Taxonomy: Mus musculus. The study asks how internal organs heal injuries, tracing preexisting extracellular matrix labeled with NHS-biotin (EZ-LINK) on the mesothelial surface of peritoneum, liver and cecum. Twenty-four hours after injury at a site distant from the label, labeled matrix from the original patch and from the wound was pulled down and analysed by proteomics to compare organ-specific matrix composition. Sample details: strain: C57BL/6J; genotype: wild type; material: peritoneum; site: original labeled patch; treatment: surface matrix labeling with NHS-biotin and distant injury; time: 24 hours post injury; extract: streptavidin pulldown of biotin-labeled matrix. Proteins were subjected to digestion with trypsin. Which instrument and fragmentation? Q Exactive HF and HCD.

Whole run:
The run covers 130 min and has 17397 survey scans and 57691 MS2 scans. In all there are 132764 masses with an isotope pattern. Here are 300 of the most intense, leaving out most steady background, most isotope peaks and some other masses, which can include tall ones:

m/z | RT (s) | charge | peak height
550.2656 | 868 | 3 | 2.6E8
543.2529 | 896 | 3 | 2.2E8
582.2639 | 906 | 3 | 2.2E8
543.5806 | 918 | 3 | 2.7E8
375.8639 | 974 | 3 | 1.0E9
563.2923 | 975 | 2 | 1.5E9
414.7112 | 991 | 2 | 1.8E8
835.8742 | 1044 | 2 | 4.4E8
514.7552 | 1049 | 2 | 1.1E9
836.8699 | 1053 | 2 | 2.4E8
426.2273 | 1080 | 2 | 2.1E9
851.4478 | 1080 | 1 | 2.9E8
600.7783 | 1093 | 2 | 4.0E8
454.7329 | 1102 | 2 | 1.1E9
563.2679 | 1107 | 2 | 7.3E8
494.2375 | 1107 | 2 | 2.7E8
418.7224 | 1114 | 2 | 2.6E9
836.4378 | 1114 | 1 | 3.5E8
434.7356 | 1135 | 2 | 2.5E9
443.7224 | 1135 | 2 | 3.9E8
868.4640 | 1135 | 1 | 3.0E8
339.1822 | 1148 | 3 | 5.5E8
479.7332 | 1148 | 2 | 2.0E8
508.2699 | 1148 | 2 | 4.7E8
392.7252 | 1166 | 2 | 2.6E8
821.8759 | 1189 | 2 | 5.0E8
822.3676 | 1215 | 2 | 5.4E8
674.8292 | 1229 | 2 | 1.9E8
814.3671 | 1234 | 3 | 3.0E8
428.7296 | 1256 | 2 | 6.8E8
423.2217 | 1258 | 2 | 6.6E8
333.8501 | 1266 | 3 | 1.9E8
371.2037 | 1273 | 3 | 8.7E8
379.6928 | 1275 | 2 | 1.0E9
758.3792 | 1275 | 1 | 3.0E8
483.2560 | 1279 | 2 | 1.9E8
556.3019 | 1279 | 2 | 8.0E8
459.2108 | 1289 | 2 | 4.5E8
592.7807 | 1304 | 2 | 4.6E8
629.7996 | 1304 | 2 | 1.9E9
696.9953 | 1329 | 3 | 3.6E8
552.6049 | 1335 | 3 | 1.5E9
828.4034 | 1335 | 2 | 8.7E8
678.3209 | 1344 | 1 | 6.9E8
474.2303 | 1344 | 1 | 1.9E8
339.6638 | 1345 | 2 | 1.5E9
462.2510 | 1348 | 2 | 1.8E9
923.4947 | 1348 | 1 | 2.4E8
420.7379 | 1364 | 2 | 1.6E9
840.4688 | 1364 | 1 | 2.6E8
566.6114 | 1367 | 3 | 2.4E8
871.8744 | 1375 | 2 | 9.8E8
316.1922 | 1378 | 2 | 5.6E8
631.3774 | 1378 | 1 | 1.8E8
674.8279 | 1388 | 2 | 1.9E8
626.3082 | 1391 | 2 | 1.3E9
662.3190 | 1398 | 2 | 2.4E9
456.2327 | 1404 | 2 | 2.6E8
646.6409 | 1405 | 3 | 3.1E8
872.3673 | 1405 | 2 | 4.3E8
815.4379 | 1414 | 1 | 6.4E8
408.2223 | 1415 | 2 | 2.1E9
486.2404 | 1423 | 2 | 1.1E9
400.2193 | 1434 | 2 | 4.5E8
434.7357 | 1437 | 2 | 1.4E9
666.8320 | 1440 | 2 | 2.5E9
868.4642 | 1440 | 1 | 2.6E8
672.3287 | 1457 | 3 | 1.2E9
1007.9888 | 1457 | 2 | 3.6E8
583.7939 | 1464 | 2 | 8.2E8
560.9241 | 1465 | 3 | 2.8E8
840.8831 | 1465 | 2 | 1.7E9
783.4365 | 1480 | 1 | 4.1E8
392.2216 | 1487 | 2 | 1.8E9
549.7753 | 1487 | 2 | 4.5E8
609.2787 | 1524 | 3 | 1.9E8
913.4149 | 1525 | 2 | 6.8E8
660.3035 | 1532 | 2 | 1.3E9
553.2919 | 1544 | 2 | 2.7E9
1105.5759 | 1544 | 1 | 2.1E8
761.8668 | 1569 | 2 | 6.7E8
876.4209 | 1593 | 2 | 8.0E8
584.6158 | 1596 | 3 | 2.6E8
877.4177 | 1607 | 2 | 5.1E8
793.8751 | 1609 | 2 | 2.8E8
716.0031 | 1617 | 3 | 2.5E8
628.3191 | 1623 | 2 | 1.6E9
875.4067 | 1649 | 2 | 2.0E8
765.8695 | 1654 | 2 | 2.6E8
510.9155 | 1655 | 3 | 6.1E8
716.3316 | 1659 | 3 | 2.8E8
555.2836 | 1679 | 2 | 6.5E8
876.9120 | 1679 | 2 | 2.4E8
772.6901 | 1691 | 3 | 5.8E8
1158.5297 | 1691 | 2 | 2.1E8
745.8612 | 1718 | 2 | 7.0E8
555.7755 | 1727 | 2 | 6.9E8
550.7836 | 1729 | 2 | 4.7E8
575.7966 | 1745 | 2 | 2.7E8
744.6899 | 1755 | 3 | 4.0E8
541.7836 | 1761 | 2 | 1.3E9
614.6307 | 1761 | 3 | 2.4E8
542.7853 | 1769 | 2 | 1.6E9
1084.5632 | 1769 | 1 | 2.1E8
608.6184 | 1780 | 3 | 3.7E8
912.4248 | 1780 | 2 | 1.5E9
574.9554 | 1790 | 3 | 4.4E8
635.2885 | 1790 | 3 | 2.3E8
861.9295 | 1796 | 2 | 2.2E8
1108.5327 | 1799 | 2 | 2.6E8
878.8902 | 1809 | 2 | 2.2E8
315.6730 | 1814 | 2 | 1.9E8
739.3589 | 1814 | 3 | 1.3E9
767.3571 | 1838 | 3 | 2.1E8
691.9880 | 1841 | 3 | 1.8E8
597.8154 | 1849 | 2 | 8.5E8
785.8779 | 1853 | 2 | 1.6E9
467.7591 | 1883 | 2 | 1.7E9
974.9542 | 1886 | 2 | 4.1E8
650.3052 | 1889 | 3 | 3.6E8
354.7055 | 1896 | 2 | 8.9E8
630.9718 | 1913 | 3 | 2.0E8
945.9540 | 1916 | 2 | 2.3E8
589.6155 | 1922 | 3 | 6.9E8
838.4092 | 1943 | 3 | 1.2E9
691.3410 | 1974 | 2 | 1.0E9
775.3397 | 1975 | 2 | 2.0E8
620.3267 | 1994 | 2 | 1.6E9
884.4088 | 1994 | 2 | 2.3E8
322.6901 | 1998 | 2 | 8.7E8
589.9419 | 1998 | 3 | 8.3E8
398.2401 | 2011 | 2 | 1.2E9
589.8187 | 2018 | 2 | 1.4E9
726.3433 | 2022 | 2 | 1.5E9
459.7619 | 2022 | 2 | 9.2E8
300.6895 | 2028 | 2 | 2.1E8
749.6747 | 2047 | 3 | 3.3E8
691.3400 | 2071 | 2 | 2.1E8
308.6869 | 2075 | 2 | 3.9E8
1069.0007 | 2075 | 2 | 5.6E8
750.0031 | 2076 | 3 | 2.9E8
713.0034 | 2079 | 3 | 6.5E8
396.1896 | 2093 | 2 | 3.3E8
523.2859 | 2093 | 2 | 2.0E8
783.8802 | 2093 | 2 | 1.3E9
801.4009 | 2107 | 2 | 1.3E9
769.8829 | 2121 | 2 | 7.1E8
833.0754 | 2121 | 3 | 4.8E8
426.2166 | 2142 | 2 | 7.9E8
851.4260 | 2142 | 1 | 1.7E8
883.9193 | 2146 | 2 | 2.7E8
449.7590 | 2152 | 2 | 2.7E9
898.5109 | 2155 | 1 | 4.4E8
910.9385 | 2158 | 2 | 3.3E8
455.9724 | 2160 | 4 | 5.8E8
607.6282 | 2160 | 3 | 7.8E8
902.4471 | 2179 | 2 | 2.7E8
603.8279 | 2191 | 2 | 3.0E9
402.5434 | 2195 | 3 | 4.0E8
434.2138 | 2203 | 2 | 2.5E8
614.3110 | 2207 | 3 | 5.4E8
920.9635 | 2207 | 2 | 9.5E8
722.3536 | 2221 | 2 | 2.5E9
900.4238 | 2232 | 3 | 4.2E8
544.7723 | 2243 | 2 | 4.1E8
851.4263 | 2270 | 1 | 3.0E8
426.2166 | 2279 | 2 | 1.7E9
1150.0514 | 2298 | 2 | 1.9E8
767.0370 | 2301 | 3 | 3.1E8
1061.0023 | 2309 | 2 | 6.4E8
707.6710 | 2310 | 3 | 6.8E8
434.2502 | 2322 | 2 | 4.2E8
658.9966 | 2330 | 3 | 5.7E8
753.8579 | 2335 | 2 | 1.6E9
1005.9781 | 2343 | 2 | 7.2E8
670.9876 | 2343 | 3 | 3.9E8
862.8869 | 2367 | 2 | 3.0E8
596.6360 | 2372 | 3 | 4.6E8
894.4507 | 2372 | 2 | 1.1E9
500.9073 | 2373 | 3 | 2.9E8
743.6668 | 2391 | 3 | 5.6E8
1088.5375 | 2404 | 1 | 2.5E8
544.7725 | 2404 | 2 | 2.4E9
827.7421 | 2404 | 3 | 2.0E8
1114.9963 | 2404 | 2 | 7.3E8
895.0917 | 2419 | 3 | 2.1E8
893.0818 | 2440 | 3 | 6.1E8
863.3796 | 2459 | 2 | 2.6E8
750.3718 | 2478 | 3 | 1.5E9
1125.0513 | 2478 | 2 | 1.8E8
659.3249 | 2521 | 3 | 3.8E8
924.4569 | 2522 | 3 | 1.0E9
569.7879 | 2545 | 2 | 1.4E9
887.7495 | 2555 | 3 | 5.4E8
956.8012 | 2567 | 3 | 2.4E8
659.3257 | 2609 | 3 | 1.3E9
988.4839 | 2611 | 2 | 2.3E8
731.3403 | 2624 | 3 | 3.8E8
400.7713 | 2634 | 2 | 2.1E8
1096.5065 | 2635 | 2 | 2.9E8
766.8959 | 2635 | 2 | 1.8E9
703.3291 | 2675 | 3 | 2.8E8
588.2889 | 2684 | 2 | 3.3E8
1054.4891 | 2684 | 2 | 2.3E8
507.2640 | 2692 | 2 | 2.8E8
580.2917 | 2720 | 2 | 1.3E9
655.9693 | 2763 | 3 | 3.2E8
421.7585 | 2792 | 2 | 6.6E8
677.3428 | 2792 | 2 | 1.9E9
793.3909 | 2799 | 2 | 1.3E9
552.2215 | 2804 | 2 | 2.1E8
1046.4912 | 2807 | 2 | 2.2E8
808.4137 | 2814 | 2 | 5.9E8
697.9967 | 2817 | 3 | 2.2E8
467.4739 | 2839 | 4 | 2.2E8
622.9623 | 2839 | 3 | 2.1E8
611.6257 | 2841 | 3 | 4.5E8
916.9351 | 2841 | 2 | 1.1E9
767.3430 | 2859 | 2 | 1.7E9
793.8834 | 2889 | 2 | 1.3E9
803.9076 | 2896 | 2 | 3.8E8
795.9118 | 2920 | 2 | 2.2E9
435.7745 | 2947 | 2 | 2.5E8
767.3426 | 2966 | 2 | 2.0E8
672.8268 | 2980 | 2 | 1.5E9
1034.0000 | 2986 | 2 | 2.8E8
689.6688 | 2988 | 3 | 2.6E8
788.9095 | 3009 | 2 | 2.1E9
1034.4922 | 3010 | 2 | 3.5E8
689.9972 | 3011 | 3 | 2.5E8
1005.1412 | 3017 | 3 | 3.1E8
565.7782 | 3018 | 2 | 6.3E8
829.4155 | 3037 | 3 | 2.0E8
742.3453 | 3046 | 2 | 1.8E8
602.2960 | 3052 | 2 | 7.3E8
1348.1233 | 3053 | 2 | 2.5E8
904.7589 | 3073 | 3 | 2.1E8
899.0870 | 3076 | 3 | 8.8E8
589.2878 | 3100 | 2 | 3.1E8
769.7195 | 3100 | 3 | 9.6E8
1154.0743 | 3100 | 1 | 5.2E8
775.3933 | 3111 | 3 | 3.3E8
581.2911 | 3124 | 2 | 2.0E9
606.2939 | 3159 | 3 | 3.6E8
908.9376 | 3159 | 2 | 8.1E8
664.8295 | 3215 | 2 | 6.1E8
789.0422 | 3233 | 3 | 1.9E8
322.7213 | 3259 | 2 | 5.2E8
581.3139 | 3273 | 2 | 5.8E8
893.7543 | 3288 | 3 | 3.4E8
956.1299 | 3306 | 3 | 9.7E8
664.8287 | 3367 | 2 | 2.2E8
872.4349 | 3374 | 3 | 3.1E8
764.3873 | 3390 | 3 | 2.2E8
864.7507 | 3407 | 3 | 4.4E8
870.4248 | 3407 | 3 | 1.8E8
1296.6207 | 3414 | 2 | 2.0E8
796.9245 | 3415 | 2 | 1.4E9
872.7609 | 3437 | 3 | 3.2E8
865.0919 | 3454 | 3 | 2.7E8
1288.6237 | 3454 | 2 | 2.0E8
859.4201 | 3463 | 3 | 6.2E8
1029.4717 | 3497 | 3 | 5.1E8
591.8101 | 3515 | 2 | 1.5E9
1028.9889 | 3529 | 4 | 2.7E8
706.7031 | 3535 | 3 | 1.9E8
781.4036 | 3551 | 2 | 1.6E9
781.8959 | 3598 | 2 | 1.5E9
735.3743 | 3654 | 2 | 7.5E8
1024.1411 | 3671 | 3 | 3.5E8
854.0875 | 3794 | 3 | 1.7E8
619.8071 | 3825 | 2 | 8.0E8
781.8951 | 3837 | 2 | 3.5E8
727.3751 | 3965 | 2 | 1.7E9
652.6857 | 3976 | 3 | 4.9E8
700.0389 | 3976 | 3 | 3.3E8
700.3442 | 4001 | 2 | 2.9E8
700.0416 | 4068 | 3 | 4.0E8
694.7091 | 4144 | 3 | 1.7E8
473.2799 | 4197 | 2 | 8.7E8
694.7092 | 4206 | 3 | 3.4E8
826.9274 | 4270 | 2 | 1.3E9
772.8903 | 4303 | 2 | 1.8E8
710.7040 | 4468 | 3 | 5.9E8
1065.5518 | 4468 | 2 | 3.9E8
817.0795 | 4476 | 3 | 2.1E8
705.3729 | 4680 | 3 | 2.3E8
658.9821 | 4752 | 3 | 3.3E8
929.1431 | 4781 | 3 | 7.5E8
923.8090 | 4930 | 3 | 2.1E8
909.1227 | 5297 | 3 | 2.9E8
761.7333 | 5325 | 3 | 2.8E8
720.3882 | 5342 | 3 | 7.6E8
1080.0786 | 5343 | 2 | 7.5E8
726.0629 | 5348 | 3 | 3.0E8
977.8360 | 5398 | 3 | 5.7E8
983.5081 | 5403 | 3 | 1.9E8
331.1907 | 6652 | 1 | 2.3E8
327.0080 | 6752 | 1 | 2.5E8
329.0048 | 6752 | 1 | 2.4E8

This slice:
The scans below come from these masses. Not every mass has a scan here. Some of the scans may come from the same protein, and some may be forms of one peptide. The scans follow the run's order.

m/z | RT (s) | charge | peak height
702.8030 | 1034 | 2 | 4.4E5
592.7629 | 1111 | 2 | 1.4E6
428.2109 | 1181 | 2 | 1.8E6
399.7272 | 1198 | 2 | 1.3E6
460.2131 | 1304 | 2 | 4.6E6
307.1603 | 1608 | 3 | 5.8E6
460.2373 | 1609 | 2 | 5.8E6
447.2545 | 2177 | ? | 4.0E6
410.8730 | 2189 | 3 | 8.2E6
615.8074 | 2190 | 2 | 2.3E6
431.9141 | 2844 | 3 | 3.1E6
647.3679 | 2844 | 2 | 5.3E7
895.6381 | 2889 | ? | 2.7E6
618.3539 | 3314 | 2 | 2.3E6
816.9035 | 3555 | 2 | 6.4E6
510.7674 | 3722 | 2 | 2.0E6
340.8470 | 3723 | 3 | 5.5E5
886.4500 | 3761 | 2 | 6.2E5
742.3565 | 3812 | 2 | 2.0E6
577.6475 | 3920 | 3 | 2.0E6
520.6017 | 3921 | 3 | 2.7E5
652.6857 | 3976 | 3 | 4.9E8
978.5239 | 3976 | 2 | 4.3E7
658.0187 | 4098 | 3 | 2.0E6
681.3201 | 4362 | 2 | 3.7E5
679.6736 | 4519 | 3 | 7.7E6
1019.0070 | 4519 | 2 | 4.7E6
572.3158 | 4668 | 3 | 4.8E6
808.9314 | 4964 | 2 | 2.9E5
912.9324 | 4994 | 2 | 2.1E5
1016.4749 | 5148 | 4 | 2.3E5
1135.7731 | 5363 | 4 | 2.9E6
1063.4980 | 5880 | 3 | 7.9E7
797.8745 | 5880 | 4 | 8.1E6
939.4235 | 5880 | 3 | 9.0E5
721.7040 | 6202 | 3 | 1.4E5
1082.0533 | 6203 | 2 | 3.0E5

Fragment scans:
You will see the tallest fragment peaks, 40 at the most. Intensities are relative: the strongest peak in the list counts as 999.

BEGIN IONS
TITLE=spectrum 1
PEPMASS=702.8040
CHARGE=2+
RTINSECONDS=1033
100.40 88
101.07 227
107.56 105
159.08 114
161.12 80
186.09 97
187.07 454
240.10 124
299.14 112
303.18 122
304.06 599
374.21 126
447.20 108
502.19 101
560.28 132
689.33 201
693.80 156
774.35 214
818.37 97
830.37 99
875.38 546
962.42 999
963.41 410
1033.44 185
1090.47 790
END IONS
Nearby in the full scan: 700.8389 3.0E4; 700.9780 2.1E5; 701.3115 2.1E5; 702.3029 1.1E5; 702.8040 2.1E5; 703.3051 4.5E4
Interpreted peaks: 101.07 [Imm-Q] | 159.08 [a2] | 186.09 [int. QG] | 187.07 [b2] | 303.18 [y3] | 374.21 [y4] | 560.28 [y6] | 689.33 [y7] | 693.80 [precursor-H2O(2+)] | 818.37 [y8] | 875.38 [y9] | 962.42 [y10] | 1033.44 [y11] | 1090.47 [y12]
Top candidate: GEQGASGEEGEAGAR (99%)

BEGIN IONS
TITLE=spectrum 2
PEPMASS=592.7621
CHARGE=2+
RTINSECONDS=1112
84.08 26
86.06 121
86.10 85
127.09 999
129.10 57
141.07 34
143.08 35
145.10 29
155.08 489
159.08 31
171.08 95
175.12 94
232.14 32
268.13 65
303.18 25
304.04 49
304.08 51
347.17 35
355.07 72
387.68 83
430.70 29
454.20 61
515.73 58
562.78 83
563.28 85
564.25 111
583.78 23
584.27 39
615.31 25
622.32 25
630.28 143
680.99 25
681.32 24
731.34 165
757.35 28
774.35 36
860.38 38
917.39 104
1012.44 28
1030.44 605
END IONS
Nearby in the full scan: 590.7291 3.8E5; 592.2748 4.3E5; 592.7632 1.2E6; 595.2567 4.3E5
Interpreted peaks: 127.09 [a2] | 141.07 [int. TG-H2O] | 143.08 [int. P[+15.9949]G-CO] | 155.08 [b2] | 159.08 [int. TG] | 171.08 [int. P[+15.9949]G] | 175.12 [y1] | 268.13 [b3] | 347.17 [y3] | 454.20 [b5] | 515.73 [y10(2+)] | 564.25 [y11(2+)] | 630.28 [y6] | 731.34 [y7] | 860.38 [y8] | 917.39 [y9] | 1012.44 [y10-H2O] | 1030.44 [y10]
Top candidate: GPP[+15.9949]GETGPEGDR (90%)

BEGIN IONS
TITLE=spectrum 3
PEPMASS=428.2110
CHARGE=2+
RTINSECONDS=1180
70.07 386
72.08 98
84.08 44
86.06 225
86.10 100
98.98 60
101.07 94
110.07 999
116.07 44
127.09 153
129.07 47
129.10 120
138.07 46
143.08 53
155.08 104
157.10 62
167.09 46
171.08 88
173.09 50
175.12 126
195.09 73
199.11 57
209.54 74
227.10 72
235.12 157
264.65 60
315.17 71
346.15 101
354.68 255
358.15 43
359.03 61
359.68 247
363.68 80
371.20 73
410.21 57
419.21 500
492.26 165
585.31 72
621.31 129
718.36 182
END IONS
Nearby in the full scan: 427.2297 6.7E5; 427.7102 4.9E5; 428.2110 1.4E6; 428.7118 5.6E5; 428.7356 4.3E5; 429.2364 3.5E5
Interpreted peaks: 70.07 [Imm-P] | 72.08 [Imm-V] | 110.07 [Imm-H] | 175.12 [y1] | 199.11 [int. PE-CO] | 227.10 [int. PE] | 235.12 [b2] | 346.15 [b3-H2O] | 358.15 [int. PEM] | 359.68 [y6(2+)] | 419.21 [precursor-H2O(2+)] | 492.26 [y4] | 621.31 [y5] | 718.36 [y6]
Top candidate: HPEMVSR (95%)

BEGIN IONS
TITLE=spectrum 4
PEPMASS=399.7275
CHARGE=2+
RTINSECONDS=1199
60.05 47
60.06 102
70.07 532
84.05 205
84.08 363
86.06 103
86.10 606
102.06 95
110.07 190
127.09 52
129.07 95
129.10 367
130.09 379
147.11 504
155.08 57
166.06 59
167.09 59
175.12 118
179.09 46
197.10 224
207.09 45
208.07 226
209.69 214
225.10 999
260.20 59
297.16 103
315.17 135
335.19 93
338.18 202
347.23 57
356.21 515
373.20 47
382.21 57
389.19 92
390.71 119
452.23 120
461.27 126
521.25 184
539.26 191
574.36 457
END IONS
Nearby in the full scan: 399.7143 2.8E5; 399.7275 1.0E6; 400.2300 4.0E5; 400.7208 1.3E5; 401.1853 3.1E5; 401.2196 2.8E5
Interpreted peaks: 60.05 [a1] | 84.08 [Imm-K-NH3] | 86.10 [Imm-L/I] | 110.07 [Imm-H] | 129.10 [y1-H2O] | 130.09 [y1-NH3] | 147.11 [y1] | 197.10 [a2] | 207.09 [b2-H2O] | 225.10 [b2] | 260.20 [y2] | 297.16 [int. LNS-H2O] | 315.17 [int. LNS] | 338.18 [b3] | 347.23 [y3] | 356.21 [y6(2+)] | 452.23 [b4] | 461.27 [y4] | 521.25 [b5-H2O] | 539.26 [b5] | 574.36 [y5]
Top candidate: SHLNSIK (99%)

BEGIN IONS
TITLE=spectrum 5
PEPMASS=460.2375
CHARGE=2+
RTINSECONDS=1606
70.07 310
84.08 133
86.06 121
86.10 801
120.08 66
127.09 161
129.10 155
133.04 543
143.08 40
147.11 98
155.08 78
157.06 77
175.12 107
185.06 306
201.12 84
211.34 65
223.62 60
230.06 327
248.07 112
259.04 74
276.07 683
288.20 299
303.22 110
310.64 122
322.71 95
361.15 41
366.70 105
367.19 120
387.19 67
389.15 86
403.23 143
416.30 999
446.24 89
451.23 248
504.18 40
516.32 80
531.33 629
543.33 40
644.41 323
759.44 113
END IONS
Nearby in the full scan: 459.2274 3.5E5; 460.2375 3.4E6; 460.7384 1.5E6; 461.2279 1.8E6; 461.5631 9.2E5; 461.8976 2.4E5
Interpreted peaks: 84.08 [Imm-K-NH3] | 86.10 [Imm-L/I] | 129.10 [y1-H2O] | 133.04 [a1] | 147.11 [y1] | 248.07 [a2] | 276.07 [b2] | 303.22 [y2] | 322.71 [y5(2+)] | 361.15 [a3] | 387.19 [b6(2+)] | 389.15 [b3] | 416.30 [y3] | 451.23 [precursor-H2O(2+)] | 504.18 [b4] | 531.33 [y4] | 644.41 [y5] | 759.44 [y6]
Top candidate: C[+57.0215]DIDIRK (99%)

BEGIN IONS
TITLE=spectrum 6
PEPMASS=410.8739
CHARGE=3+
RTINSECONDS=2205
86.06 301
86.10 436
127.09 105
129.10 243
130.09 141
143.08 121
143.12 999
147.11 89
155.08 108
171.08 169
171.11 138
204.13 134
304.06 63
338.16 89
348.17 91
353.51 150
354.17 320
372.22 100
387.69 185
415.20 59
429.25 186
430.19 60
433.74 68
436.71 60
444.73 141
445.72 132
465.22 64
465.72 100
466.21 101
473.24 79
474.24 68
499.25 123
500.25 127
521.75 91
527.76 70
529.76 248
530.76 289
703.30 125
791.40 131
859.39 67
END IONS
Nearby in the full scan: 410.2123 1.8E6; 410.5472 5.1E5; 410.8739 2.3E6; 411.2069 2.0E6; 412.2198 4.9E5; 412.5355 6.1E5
Interpreted peaks: 86.10 [Imm-L/I] | 129.10 [y1-H2O] | 130.09 [y1-NH3] | 143.12 [a2] | 147.11 [y1] | 171.11 [b2] | 354.17 [y10(3+)] | 372.22 [y3] | 429.25 [y4] | 521.75 [y10-H2O(2+)] | 530.76 [y10(2+)] | 859.39 [b9]
Top candidate: AVEGTALC[+57.0215]GPQK (85%) or another sequence or form (15%)

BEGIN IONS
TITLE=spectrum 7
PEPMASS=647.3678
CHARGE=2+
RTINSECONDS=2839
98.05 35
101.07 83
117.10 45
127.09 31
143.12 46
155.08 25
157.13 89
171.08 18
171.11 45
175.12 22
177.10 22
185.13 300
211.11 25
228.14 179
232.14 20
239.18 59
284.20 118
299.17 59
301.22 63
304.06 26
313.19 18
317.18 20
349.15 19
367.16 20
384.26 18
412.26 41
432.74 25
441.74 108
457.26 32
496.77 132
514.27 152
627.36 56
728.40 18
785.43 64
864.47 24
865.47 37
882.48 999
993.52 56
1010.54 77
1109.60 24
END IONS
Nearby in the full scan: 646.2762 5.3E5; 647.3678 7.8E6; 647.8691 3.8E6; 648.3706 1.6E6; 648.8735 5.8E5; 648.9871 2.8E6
Interpreted peaks: 101.07 [Imm-Q] | 127.09 [int. PG-CO] | 143.12 [int. AV-CO] | 155.08 [int. PG] | 157.13 [a2] | 171.11 [int. AV] | 175.12 [y1] | 185.13 [b2] | 228.14 [int. VQ] | 232.14 [y2] | 284.20 [b3] | 299.17 [int. AVQ] | 384.26 [a4] | 412.26 [b4] | 432.74 [y9-H2O(2+)] | 441.74 [y9(2+)] | 457.26 [y4] | 496.77 [y10-H2O(2+)] | 514.27 [y5] | 627.36 [y6] | 728.40 [y7] | 785.43 [y8] | 864.47 [y9-H2O] | 882.48 [y9] | 993.52 [y10-NH3] | 1010.54 [y10] | 1109.60 [y11]
Top candidate: IAVQPGTLGPQGR (99%)

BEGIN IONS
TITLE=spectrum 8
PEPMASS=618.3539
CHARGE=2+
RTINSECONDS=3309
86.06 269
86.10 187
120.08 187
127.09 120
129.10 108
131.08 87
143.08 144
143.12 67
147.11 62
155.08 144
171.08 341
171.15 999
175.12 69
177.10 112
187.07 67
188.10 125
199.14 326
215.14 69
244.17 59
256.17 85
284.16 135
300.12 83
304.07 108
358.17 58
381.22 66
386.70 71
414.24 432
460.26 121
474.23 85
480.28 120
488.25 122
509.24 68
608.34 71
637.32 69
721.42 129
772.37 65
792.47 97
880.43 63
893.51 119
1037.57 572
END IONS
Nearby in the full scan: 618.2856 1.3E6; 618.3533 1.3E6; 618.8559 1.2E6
Interpreted peaks: 86.10 [Imm-L/I] | 129.10 [y1-H2O] | 147.11 [y1] | 171.15 [a2] | 199.14 [b2] | 256.17 [b3] | 381.22 [y3] | 414.24 [int. TALQ] | 480.28 [y4] | 608.34 [y5] | 721.42 [y6] | 792.47 [y7] | 893.51 [y8] | 1037.57 [y10]
Top candidate: VVGSTALQVAYK (99%)

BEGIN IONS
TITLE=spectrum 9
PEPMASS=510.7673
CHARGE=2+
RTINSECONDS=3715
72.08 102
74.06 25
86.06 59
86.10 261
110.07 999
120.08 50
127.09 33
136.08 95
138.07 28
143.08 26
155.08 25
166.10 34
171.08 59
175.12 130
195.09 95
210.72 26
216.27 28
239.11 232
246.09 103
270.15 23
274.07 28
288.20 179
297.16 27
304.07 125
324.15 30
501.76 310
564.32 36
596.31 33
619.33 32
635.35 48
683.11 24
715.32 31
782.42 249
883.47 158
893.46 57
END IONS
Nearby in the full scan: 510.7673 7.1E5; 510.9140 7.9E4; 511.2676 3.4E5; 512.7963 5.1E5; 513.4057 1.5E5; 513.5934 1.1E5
Interpreted peaks: 74.06 [Imm-T] | 86.10 [Imm-L/I] | 110.07 [Imm-H] | 120.08 [Imm-F] | 175.12 [y1] | 239.11 [b2] | 288.20 [y2] | 501.76 [precursor-H2O(2+)] | 564.32 [y4] | 635.35 [y5] | 715.32 [b6-H2O] | 782.42 [y6] | 883.47 [y7]
Top candidate: HTFAFELR (99%)

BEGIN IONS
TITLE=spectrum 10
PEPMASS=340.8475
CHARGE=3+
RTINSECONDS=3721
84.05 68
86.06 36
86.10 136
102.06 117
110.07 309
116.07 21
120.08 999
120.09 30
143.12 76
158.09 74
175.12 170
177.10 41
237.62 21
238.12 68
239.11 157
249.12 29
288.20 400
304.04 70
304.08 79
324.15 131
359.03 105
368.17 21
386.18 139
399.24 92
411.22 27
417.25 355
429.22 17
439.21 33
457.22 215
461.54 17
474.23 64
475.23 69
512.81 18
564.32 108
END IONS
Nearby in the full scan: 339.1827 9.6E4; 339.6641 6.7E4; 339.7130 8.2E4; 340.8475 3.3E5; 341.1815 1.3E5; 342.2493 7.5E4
Same neutral mass as scan 9, in a different charge state and at about the same time. The peaks in common include that scan's b2, y1, y2 and y4.
Interpreted peaks: 84.05 [Imm-E-H2O] | 86.10 [Imm-L/I] | 102.06 [Imm-E] | 110.07 [Imm-H] | 120.08 [Imm-F] | 158.09 [y1-NH3] | 175.12 [y1] | 239.11 [b2] | 249.12 [int. TF] | 288.20 [y2] | 368.17 [b3-H2O] | 386.18 [b3] | 399.24 [y3-H2O] | 417.25 [y3] | 429.22 [a4] | 439.21 [b4-H2O] | 457.22 [b4] | 564.32 [y4]
Top candidate: HTFAFELR (99%)

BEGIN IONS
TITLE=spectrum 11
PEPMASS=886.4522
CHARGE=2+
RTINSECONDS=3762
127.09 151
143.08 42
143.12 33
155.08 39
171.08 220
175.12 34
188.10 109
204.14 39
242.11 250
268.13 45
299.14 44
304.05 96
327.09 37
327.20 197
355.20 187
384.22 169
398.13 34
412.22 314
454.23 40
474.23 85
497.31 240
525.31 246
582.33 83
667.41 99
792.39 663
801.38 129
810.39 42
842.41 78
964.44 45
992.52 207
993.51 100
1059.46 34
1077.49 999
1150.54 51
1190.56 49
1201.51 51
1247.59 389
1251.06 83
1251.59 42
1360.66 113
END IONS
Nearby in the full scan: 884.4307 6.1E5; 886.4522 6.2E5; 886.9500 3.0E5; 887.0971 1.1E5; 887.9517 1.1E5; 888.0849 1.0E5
Interpreted peaks: 127.09 [int. GP-CO] | 143.08 [int. P[+15.9949]G-CO] | 143.12 [a2] | 155.08 [int. GP] | 171.08 [int. P[+15.9949]G] | 204.14 [y2] | 242.11 [int. P[+15.9949]GA] | 268.13 [int. P[+15.9949]GP] | 355.20 [int. LP[+15.9949]GA] | 384.22 [a5] | 412.22 [b5] | 454.23 [y4] | 497.31 [a6] | 525.31 [b6] | 582.33 [b7] | 792.39 [y8] | 801.38 [y17(2+)] | 964.44 [y10] | 1059.46 [y11-H2O] | 1077.49 [y11] | 1190.56 [y12] | 1247.59 [y13] | 1360.66 [y14]
Top candidate: GLP[+15.9949]GAIGLP[+15.9949]GDP[+15.9949]GPASYGK (35%) or another sequence or form (65%)

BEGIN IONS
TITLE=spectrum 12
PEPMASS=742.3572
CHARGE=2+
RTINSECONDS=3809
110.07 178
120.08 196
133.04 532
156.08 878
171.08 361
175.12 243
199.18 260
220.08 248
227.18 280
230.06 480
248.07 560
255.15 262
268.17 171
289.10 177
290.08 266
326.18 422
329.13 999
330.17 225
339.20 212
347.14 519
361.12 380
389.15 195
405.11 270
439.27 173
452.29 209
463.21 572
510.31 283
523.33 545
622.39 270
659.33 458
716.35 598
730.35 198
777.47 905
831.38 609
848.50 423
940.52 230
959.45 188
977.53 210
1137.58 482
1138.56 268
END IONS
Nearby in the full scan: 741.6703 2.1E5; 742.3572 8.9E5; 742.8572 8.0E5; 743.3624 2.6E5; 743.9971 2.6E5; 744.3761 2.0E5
Interpreted peaks: 110.07 [Imm-H] | 133.04 [a1] | 156.08 [y1] | 220.08 [a2] | 230.06 [b2-H2O] | 248.07 [b2] | 255.15 [y2] | 268.17 [int. PAV] | 290.08 [int. C[+57.0215]E] | 326.18 [y3] | 329.13 [b3-H2O] | 339.20 [int. APAV] | 347.14 [b3] | 361.12 [int. C[+57.0215]EA] | 389.15 [int. VC[+57.0215]E] | 439.27 [y4] | 452.29 [int. PAVAI] | 510.31 [y5] | 523.33 [int. PAVAIA] | 777.47 [y8] | 848.50 [y9] | 977.53 [y10] | 1137.58 [y11]
Top candidate: C[+57.0215]SVC[+57.0215]EAPAVAIAVH (99%)

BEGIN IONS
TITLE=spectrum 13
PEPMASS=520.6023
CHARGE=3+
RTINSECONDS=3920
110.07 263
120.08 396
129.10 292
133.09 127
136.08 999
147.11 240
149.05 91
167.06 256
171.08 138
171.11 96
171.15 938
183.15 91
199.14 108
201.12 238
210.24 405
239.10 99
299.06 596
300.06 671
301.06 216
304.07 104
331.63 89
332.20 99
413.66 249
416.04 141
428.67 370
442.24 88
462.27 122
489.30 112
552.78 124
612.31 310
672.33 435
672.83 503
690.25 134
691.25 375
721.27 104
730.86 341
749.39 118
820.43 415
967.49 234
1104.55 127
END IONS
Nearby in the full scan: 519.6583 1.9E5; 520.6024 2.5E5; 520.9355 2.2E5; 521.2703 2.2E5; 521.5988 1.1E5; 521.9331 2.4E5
Interpreted peaks: 110.07 [Imm-H] | 120.08 [Imm-F] | 129.10 [y1-H2O] | 147.11 [y1] | 171.15 [a2] | 199.14 [b2] | 201.12 [y4-NH3(2+)] | 489.30 [y5] | 552.78 [y10(2+)] | 672.33 [y12-H2O(2+)] | 672.83 [y12-H2O(2+) iso1] | 730.86 [y13(2+)] | 749.39 [y7] | 820.43 [y8] | 967.49 [y9] | 1104.55 [y10]
Top candidate: VVQEHFAEMAASLK (99%)

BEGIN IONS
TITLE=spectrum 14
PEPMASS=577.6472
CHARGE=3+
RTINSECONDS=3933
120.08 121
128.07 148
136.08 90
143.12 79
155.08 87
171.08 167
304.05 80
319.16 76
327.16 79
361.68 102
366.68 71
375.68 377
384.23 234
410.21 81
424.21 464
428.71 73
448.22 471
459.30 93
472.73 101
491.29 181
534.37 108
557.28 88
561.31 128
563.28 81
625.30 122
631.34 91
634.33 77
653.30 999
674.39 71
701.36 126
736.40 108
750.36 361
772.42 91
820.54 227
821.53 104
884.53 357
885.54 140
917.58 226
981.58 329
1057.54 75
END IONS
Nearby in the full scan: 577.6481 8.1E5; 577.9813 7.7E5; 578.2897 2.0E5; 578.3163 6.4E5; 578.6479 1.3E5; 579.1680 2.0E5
Interpreted peaks: 155.08 [int. GP] | 171.08 [int. P[+15.9949]G] | 327.16 [b7(2+)] | 366.68 [b8-H2O(2+)] | 375.68 [b8(2+)] | 424.21 [b9(2+)] | 448.22 [y4] | 472.73 [b10(2+)] | 491.29 [y9(2+)] | 534.37 [int. PPLIL] | 561.31 [y5] | 625.30 [a7] | 653.30 [b7] | 674.39 [y6] | 750.36 [b8] | 884.53 [y8] | 981.58 [y9] | 1057.54 [b11]
Top candidate: GDRGPP[+15.9949]GPPPLILP[+15.9949]GMK (30%) or GDRGPP[+15.9949]GPPPLILPGM[+15.9949]K (5%) or another sequence or form (65%)

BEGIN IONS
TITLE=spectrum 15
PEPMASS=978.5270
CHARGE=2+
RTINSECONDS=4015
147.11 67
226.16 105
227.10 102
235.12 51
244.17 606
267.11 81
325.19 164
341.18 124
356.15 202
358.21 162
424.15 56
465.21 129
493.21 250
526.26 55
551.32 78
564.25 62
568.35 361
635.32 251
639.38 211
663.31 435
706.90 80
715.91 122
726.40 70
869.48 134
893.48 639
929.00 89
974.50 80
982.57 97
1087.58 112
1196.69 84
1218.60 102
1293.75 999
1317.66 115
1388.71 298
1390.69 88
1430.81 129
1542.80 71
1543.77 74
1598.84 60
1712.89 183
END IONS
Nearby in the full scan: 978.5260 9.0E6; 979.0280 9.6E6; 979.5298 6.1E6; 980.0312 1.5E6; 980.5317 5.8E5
Interpreted peaks: 147.11 [y1] | 226.16 [y2-H2O] | 227.10 [int. PE] | 235.12 [int. HP] | 244.17 [y2] | 267.11 [int. EH] | 325.19 [int. PLN] | 341.18 [y3-NH3] | 356.15 [int. PEE] | 358.21 [y3] | 465.21 [int. EHPT] | 493.21 [int. PEEH] | 526.26 [b5] | 551.32 [y5-NH3] | 568.35 [y5] | 635.32 [a6] | 639.38 [y6] | 663.31 [b6] | 706.90 [y13-H2O(2+)] | 715.91 [y13(2+)] | 869.48 [y8] | 893.48 [y16(2+)] | 929.00 [y17(2+)] | 974.50 [b9] | 982.57 [y9] | 1087.58 [b10] | 1196.69 [y11] | 1293.75 [y12] | 1317.66 [b12] | 1388.71 [b13] | 1430.81 [y13] | 1598.84 [b15] | 1712.89 [b16]
Top candidate: VAPEEHPTLLTEAPLNPK (99%)

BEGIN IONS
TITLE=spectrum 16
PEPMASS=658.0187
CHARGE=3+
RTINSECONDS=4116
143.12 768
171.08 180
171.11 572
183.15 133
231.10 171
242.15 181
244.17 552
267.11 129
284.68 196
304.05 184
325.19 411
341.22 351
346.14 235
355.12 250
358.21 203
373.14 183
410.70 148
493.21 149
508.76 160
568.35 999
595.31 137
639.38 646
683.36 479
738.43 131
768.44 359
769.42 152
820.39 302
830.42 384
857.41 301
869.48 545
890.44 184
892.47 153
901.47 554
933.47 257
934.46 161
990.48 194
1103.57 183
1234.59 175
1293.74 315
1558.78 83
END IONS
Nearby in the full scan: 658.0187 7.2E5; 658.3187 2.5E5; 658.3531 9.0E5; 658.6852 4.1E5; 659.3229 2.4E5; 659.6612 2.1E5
Compared with scan 15, the neutral mass is about 15.99 Da heavier. The peaks in common include scan 15's y2, y3, y5, y6, y8 and y12. Shifted by that mass, divided by the ion's charge: that scan's b9 to 990.48, b10 to 1103.57, y16(2+) to 901.47.
Interpreted peaks: 143.12 [a2] | 171.11 [b2] | 231.10 [int. TE] | 244.17 [y2] | 267.11 [int. EH] | 284.68 [y5(2+)] | 325.19 [int. PLN] | 358.21 [y3] | 493.21 [int. EEHP] | 568.35 [y5] | 639.38 [y6] | 768.44 [y7] | 869.48 [y8] | 892.47 [y16-H2O(2+)] | 901.47 [y16(2+)] | 990.48 [b9] | 1103.57 [b10] | 1293.74 [y12]
Top candidate: VAP[+15.9949]EEHPTLLTEAPLNPK (50%) or VAPEEH[+15.9949]PTLLTEAPLNPK (15%) or VAPEEHP[+15.9949]TLLTEAPLNPK (5%) or another sequence or form (30%)

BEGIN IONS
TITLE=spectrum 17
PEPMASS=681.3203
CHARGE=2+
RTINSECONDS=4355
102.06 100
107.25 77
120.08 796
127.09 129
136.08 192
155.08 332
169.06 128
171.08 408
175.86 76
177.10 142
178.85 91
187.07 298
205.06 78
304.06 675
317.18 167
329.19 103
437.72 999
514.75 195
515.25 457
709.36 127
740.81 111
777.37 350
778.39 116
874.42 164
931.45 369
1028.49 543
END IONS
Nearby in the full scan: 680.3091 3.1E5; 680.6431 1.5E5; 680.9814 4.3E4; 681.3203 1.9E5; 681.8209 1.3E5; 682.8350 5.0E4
Interpreted peaks: 102.06 [a1] | 120.08 [Imm-F] | 127.09 [int. PG-CO] | 155.08 [int. PG] | 169.06 [b2-H2O] | 187.07 [b2] | 329.19 [y3] | 437.72 [y8(2+)] | 514.75 [y10(2+)] | 777.37 [y7] | 874.42 [y8] | 931.45 [y9] | 1028.49 [y10]
Top candidate: EGFPGPPGFM[+15.9949]GPR (95%)

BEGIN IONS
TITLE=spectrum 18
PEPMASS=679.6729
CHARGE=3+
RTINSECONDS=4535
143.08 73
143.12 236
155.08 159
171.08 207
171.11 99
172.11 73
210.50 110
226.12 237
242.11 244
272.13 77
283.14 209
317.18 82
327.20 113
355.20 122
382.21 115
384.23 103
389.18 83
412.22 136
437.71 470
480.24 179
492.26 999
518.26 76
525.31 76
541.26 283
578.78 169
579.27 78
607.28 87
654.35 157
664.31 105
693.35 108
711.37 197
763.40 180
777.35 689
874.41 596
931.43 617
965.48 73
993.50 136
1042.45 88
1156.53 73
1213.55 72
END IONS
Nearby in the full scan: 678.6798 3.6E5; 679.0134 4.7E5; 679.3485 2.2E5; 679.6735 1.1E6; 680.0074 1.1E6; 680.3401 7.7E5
Interpreted peaks: 143.08 [int. P[+15.9949]G-CO] | 143.12 [a2] | 155.08 [int. GP] | 171.08 [int. P[+15.9949]G] | 171.11 [b2] | 226.12 [int. PQ] | 242.11 [int. P[+15.9949]GA] | 283.14 [int. GPQ] | 355.20 [int. LP[+15.9949]GA] | 384.23 [a5] | 389.18 [y7(2+)] | 412.22 [b5] | 437.71 [y8(2+)] | 492.26 [y4] | 525.31 [b6] | 541.26 [int. P[+15.9949]GALGE] | 578.78 [y11(2+)] | 607.28 [y5] | 664.31 [y6] | 693.35 [b8-H2O] | 711.37 [b8] | 777.35 [y7] | 874.41 [y8] | 931.43 [y9] | 1042.45 [y10-NH3] | 1156.53 [y11] | 1213.55 [y12]
Top candidate: GLP[+15.9949]GALGEIGPQGPP[+15.9949]GDP[+15.9949]GFR (70%) or another sequence or form (30%)

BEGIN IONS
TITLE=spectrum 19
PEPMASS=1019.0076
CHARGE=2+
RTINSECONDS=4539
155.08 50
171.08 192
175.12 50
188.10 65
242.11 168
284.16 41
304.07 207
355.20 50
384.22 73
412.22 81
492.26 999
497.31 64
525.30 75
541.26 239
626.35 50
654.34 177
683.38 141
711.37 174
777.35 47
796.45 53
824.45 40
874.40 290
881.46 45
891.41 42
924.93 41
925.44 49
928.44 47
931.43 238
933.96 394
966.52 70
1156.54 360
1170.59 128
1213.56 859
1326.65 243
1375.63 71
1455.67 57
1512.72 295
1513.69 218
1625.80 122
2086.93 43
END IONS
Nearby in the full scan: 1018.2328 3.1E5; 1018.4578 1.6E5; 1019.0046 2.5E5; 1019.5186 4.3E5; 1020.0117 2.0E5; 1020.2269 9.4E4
Interpreted peaks: 155.08 [int. GP] | 171.08 [int. P[+15.9949]G] | 175.12 [y1] | 242.11 [int. P[+15.9949]GA] | 284.16 [b3] | 355.20 [int. LP[+15.9949]GA] | 384.22 [a5] | 412.22 [b5] | 492.26 [y4] | 497.31 [a6] | 525.30 [b6] | 541.26 [int. P[+15.9949]GALGE] | 711.37 [b8] | 777.35 [y7] | 796.45 [a9] | 824.45 [b9] | 874.40 [y8] | 881.46 [b10] | 925.44 [y19-NH3(2+)] | 931.43 [y9] | 933.96 [y19(2+)] | 1156.54 [y11] | 1213.56 [y12] | 1326.65 [y13] | 1455.67 [y14] | 1512.72 [y15] | 1625.80 [y16]
Top candidate: GLP[+15.9949]GALGEIGPQGPP[+15.9949]GDP[+15.9949]GFR (75%) or another sequence or form (25%)

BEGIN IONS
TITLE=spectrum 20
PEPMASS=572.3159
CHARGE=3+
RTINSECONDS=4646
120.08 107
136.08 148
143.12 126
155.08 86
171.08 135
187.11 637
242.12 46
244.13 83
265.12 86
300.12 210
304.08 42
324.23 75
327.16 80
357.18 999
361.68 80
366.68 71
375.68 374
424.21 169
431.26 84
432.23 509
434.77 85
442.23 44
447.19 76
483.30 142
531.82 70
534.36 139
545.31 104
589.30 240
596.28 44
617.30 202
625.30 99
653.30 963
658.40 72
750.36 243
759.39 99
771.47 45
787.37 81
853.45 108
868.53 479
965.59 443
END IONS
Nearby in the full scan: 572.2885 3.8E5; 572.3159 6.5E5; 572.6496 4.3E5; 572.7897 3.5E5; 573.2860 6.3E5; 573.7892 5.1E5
Interpreted peaks: 155.08 [int. GP] | 171.08 [int. P[+15.9949]G] | 242.12 [b5(2+)] | 324.23 [int. PLI] | 327.16 [b7(2+)] | 366.68 [b8-H2O(2+)] | 375.68 [b8(2+)] | 424.21 [b9(2+)] | 432.23 [y4] | 434.77 [y8(2+)] | 483.30 [y9(2+)] | 531.82 [y10(2+)] | 534.36 [int. PPLIL] | 545.31 [y5] | 596.28 [b6] | 625.30 [a7] | 653.30 [b7] | 658.40 [y6] | 750.36 [b8] | 868.53 [y8] | 965.59 [y9]
Top candidate: GDRGPP[+15.9949]GPPPLILPGMK (70%) or another sequence or form (30%)

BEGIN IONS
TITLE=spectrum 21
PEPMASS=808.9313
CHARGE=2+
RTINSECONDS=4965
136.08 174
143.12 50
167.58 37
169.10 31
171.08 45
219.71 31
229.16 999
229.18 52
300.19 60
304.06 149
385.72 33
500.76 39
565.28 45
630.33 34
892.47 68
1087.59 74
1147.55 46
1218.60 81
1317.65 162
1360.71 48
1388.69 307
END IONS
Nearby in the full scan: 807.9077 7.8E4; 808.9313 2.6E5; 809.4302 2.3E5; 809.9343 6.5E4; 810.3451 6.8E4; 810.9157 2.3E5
Relative to scan 15, this peptide measures about 339.19 Da lighter. Shared peaks include scan 15's b10, b12 and b13. Moved by the same mass: that scan's y5 to 229.16 (y2 here), y6 to 300.19 (y3 here).
Interpreted peaks: 143.12 [a2] | 169.10 [int. AP] | 229.16 [y2] | 300.19 [y3] | 1087.59 [b10] | 1317.65 [b12] | 1360.71 [a13] | 1388.69 [b13]
Top candidate: VAPEEHPTLLTEAPL (60%) or another sequence or form (40%)

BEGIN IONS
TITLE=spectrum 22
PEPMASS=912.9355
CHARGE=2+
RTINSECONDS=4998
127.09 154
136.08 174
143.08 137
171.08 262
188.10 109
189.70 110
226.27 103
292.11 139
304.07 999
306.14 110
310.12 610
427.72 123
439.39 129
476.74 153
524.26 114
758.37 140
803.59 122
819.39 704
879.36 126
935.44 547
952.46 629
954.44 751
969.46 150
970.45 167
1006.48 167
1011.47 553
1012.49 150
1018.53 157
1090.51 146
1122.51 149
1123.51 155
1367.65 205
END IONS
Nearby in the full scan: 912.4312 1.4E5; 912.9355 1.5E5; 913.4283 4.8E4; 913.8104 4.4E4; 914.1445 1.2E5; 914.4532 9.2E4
Interpreted peaks: no assignments
Top candidate: none found

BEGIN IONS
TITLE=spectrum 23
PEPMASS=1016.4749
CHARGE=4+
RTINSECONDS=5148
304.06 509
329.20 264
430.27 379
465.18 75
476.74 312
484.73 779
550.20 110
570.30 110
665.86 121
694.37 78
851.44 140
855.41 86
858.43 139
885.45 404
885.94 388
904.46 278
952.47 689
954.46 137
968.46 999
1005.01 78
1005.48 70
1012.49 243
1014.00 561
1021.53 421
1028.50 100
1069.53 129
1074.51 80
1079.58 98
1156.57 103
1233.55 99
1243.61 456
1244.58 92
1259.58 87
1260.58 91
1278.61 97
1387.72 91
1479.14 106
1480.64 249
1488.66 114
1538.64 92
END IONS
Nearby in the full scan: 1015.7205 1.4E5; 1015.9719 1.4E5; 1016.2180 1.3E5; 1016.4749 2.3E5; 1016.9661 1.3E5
Interpreted peaks: no assignments
Top candidate: unknown

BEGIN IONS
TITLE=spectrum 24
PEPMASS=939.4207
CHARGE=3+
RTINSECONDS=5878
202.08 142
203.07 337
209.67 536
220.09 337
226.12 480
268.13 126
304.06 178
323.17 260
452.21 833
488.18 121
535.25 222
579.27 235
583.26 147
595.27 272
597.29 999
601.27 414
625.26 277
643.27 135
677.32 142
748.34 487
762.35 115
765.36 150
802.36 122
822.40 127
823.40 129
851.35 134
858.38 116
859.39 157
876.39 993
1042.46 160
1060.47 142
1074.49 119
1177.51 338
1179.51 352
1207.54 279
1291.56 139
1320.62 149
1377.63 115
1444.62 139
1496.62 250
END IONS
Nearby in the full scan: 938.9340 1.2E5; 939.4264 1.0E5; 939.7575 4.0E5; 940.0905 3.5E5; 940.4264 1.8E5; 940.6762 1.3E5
Interpreted peaks: 202.08 [y2-H2O] | 203.07 [y2-NH3] | 220.09 [y2] | 226.12 [int. QP] | 488.18 [b4] | 583.26 [b5-H2O] | 601.27 [b5] | 748.34 [b6] | 851.35 [y7] | 858.38 [b7-H2O] | 876.39 [b7] | 1042.46 [b9-H2O] | 1060.47 [b9] | 1074.49 [y10-H2O] | 1179.51 [y11] | 1207.54 [b10] | 1291.56 [y12-NH3] | 1320.62 [b11] | 1377.63 [b12] | 1496.62 [y14]
Top candidate: C[+57.0215]PETLFQPSFIGMESAGIHETTYNS (90%)

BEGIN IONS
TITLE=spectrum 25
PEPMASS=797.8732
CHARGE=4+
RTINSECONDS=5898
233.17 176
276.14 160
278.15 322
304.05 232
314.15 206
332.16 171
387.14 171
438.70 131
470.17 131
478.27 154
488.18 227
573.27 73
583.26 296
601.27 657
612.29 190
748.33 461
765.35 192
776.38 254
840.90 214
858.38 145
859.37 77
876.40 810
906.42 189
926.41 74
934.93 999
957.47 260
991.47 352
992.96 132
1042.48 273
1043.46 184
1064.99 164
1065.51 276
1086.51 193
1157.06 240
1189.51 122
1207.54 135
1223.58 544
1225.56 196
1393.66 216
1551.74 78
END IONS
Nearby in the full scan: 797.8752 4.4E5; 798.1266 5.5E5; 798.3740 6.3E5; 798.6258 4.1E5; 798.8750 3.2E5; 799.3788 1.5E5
Relative to scan 24, this peptide measures about 372.22 Da heavier. The two peak together, so the shorter may have broken off the longer in the ion source. Recurring here: that scan's b4, b5, b6, b7 and b10. Moved by the same mass: scan 24's y7 to 1223.58 (y10 here), y11 to 1551.74 (y14 here).
Interpreted peaks: 276.14 [int. FQ] | 278.15 [y2] | 314.15 [int. PSF-H2O] | 332.16 [int. PSF] | 387.14 [b3] | 470.17 [b4-H2O] | 478.27 [y4] | 488.18 [b4] | 573.27 [a5] | 583.26 [b5-H2O] | 601.27 [b5] | 612.29 [y10(2+)] | 748.33 [b6] | 776.38 [y14(2+)] | 840.90 [y15(2+)] | 858.38 [b7-H2O] | 859.37 [b7-NH3] | 876.40 [b7] | 906.42 [y16(2+)] | 926.41 [y17-NH3(2+)] | 934.93 [y17(2+)] | 957.47 [y8] | 991.47 [y18(2+)] | 1042.48 [b9-H2O] | 1043.46 [b9-NH3] | 1064.99 [y19(2+)] | 1086.51 [y9] | 1157.06 [y21(2+)] | 1189.51 [b10-H2O] | 1207.54 [b10] | 1223.58 [y10] | 1393.66 [y12] | 1551.74 [y14]
Top candidate: C[+57.0215]PETLFQPSFIGMESAGIHETTYNSIMK (98%)

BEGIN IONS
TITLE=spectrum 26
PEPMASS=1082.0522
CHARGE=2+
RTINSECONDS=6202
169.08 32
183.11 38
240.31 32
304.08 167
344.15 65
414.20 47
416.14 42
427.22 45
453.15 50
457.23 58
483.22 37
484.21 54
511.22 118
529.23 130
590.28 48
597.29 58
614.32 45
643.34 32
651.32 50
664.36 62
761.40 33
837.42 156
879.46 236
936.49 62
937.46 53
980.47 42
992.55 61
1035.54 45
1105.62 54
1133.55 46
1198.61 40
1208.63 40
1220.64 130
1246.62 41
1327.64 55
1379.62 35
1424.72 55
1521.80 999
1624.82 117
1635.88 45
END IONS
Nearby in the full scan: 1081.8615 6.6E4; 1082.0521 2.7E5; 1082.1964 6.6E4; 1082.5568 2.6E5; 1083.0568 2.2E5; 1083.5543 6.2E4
Interpreted peaks: 344.15 [int. DDL] | 414.20 [b4] | 416.14 [int. GQDD] | 511.22 [b5-H2O] | 529.23 [b5] | 643.34 [int. PGFDLI] | 664.36 [y5] | 761.40 [y13(2+)] | 879.46 [y7] | 992.55 [y8] | 1105.62 [y9] | 1220.64 [y10] | 1424.72 [y12] | 1521.80 [y13]
Top candidate: IGQDDLPGFDLISQFQIEK (99%)

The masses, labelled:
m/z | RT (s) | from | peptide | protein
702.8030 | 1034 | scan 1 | GEQGASGEEGEAGAR | Col9a1
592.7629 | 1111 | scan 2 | GPP[+15.9949]GETGPEGDR | a variant or close relative of Col9a1
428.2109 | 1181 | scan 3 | HPEMVSR | Cpa3
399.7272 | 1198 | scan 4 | SHLNSIK | Cpa3
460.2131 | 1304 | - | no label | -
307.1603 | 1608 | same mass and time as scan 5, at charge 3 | C[+57.0215]DIDIRK | Acta1 (or a close relative)
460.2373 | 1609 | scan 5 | C[+57.0215]DIDIRK | Acta1 (or a close relative)
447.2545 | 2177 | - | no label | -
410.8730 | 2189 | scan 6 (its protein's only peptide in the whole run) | AVEGTALC[+57.0215]GPQK | Mettl15 (rests on one peptide)
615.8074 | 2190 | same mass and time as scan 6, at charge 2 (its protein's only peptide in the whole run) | AVEGTALC[+57.0215]GPQK | Mettl15 (rests on one peptide)
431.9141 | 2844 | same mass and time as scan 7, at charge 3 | IAVQPGTLGPQGR | Col4a2
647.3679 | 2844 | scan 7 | IAVQPGTLGPQGR | Col4a2
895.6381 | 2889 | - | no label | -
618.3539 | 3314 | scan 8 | VVGSTALQVAYK | Col9a1
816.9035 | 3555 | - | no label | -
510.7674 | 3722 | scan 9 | HTFAFELR | Cpa3
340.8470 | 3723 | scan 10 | HTFAFELR | Cpa3
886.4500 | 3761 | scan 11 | GLP[+15.9949]GAIGLP[+15.9949]GDP[+15.9949]GPASYGK (only a guess) | Col9a1, if the peptide is right
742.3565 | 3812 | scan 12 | C[+57.0215]SVC[+57.0215]EAPAVAIAVH | Col4a2
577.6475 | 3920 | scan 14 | GDRGPP[+15.9949]GPPPLILP[+15.9949]GMK (only a guess) | Col4a2, if the peptide is right
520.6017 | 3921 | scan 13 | VVQEHFAEMAASLK | a variant or close relative of Col9a1
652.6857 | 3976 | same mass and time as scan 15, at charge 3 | VAPEEHPTLLTEAPLNPK | Acta1 (or a close relative)
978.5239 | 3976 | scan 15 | VAPEEHPTLLTEAPLNPK | Acta1 (or a close relative)
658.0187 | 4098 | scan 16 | VAP[+15.9949]EEHPTLLTEAPLNPK (uncertain) | Acta1 (or a close relative), if the peptide is right
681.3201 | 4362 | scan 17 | EGFPGPPGFM[+15.9949]GPR | Col4a2
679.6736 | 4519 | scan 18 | GLP[+15.9949]GALGEIGPQGPP[+15.9949]GDP[+15.9949]GFR (uncertain) | Col4a2, if the peptide is right
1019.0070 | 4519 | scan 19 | GLP[+15.9949]GALGEIGPQGPP[+15.9949]GDP[+15.9949]GFR (uncertain) | Col4a2, if the peptide is right
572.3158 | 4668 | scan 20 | GDRGPP[+15.9949]GPPPLILPGMK (uncertain) | Col4a2, if the peptide is right
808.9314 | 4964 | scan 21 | VAPEEHPTLLTEAPL (uncertain) | Acta1 (or a close relative), if the peptide is right
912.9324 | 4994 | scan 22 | no label | -
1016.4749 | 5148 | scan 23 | no label | -
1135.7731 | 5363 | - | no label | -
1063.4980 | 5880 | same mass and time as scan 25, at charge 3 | C[+57.0215]PETLFQPSFIGMESAGIHETTYNSIMK | Acta1 (or a close relative)
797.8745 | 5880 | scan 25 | C[+57.0215]PETLFQPSFIGMESAGIHETTYNSIMK | Acta1 (or a close relative)
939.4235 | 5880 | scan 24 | C[+57.0215]PETLFQPSFIGMESAGIHETTYNS | Acta1 (or a close relative)
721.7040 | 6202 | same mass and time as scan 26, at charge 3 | IGQDDLPGFDLISQFQIEK | Col9a1
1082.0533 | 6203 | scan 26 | IGQDDLPGFDLISQFQIEK | Col9a1

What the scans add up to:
- Scans 1, 2, 8, 13 and 26: 5 peptides of Collagen alpha-1(IX) chain (Col9a1, Q05722) or of its close relatives. Scan 11 may belong here too.
- Scans 3, 4, 9 and 10: 3 peptides of Mast cell carboxypeptidase A (Cpa3, P15089). These scans cover residues 136-142, 292-298 and 373-380 of its 417 residues.
- Scans 5, 15, 24 and 25: 4 peptides of Actin, alpha skeletal muscle (Acta1, P68134). These scans cover residues 98-115 and 259-293 of its 377 residues. Each could also come from a close relative. Scans 16 and 21 may belong here too.
- Scans 7, 12 and 17: 3 peptides of Collagen alpha-2(IV) chain (Col4a2, P08122). These scans cover residues 723-735, 1392-1404 and 1585-1598 of its 1707 residues. Scans 14, 18, 19 and 20 may belong here too.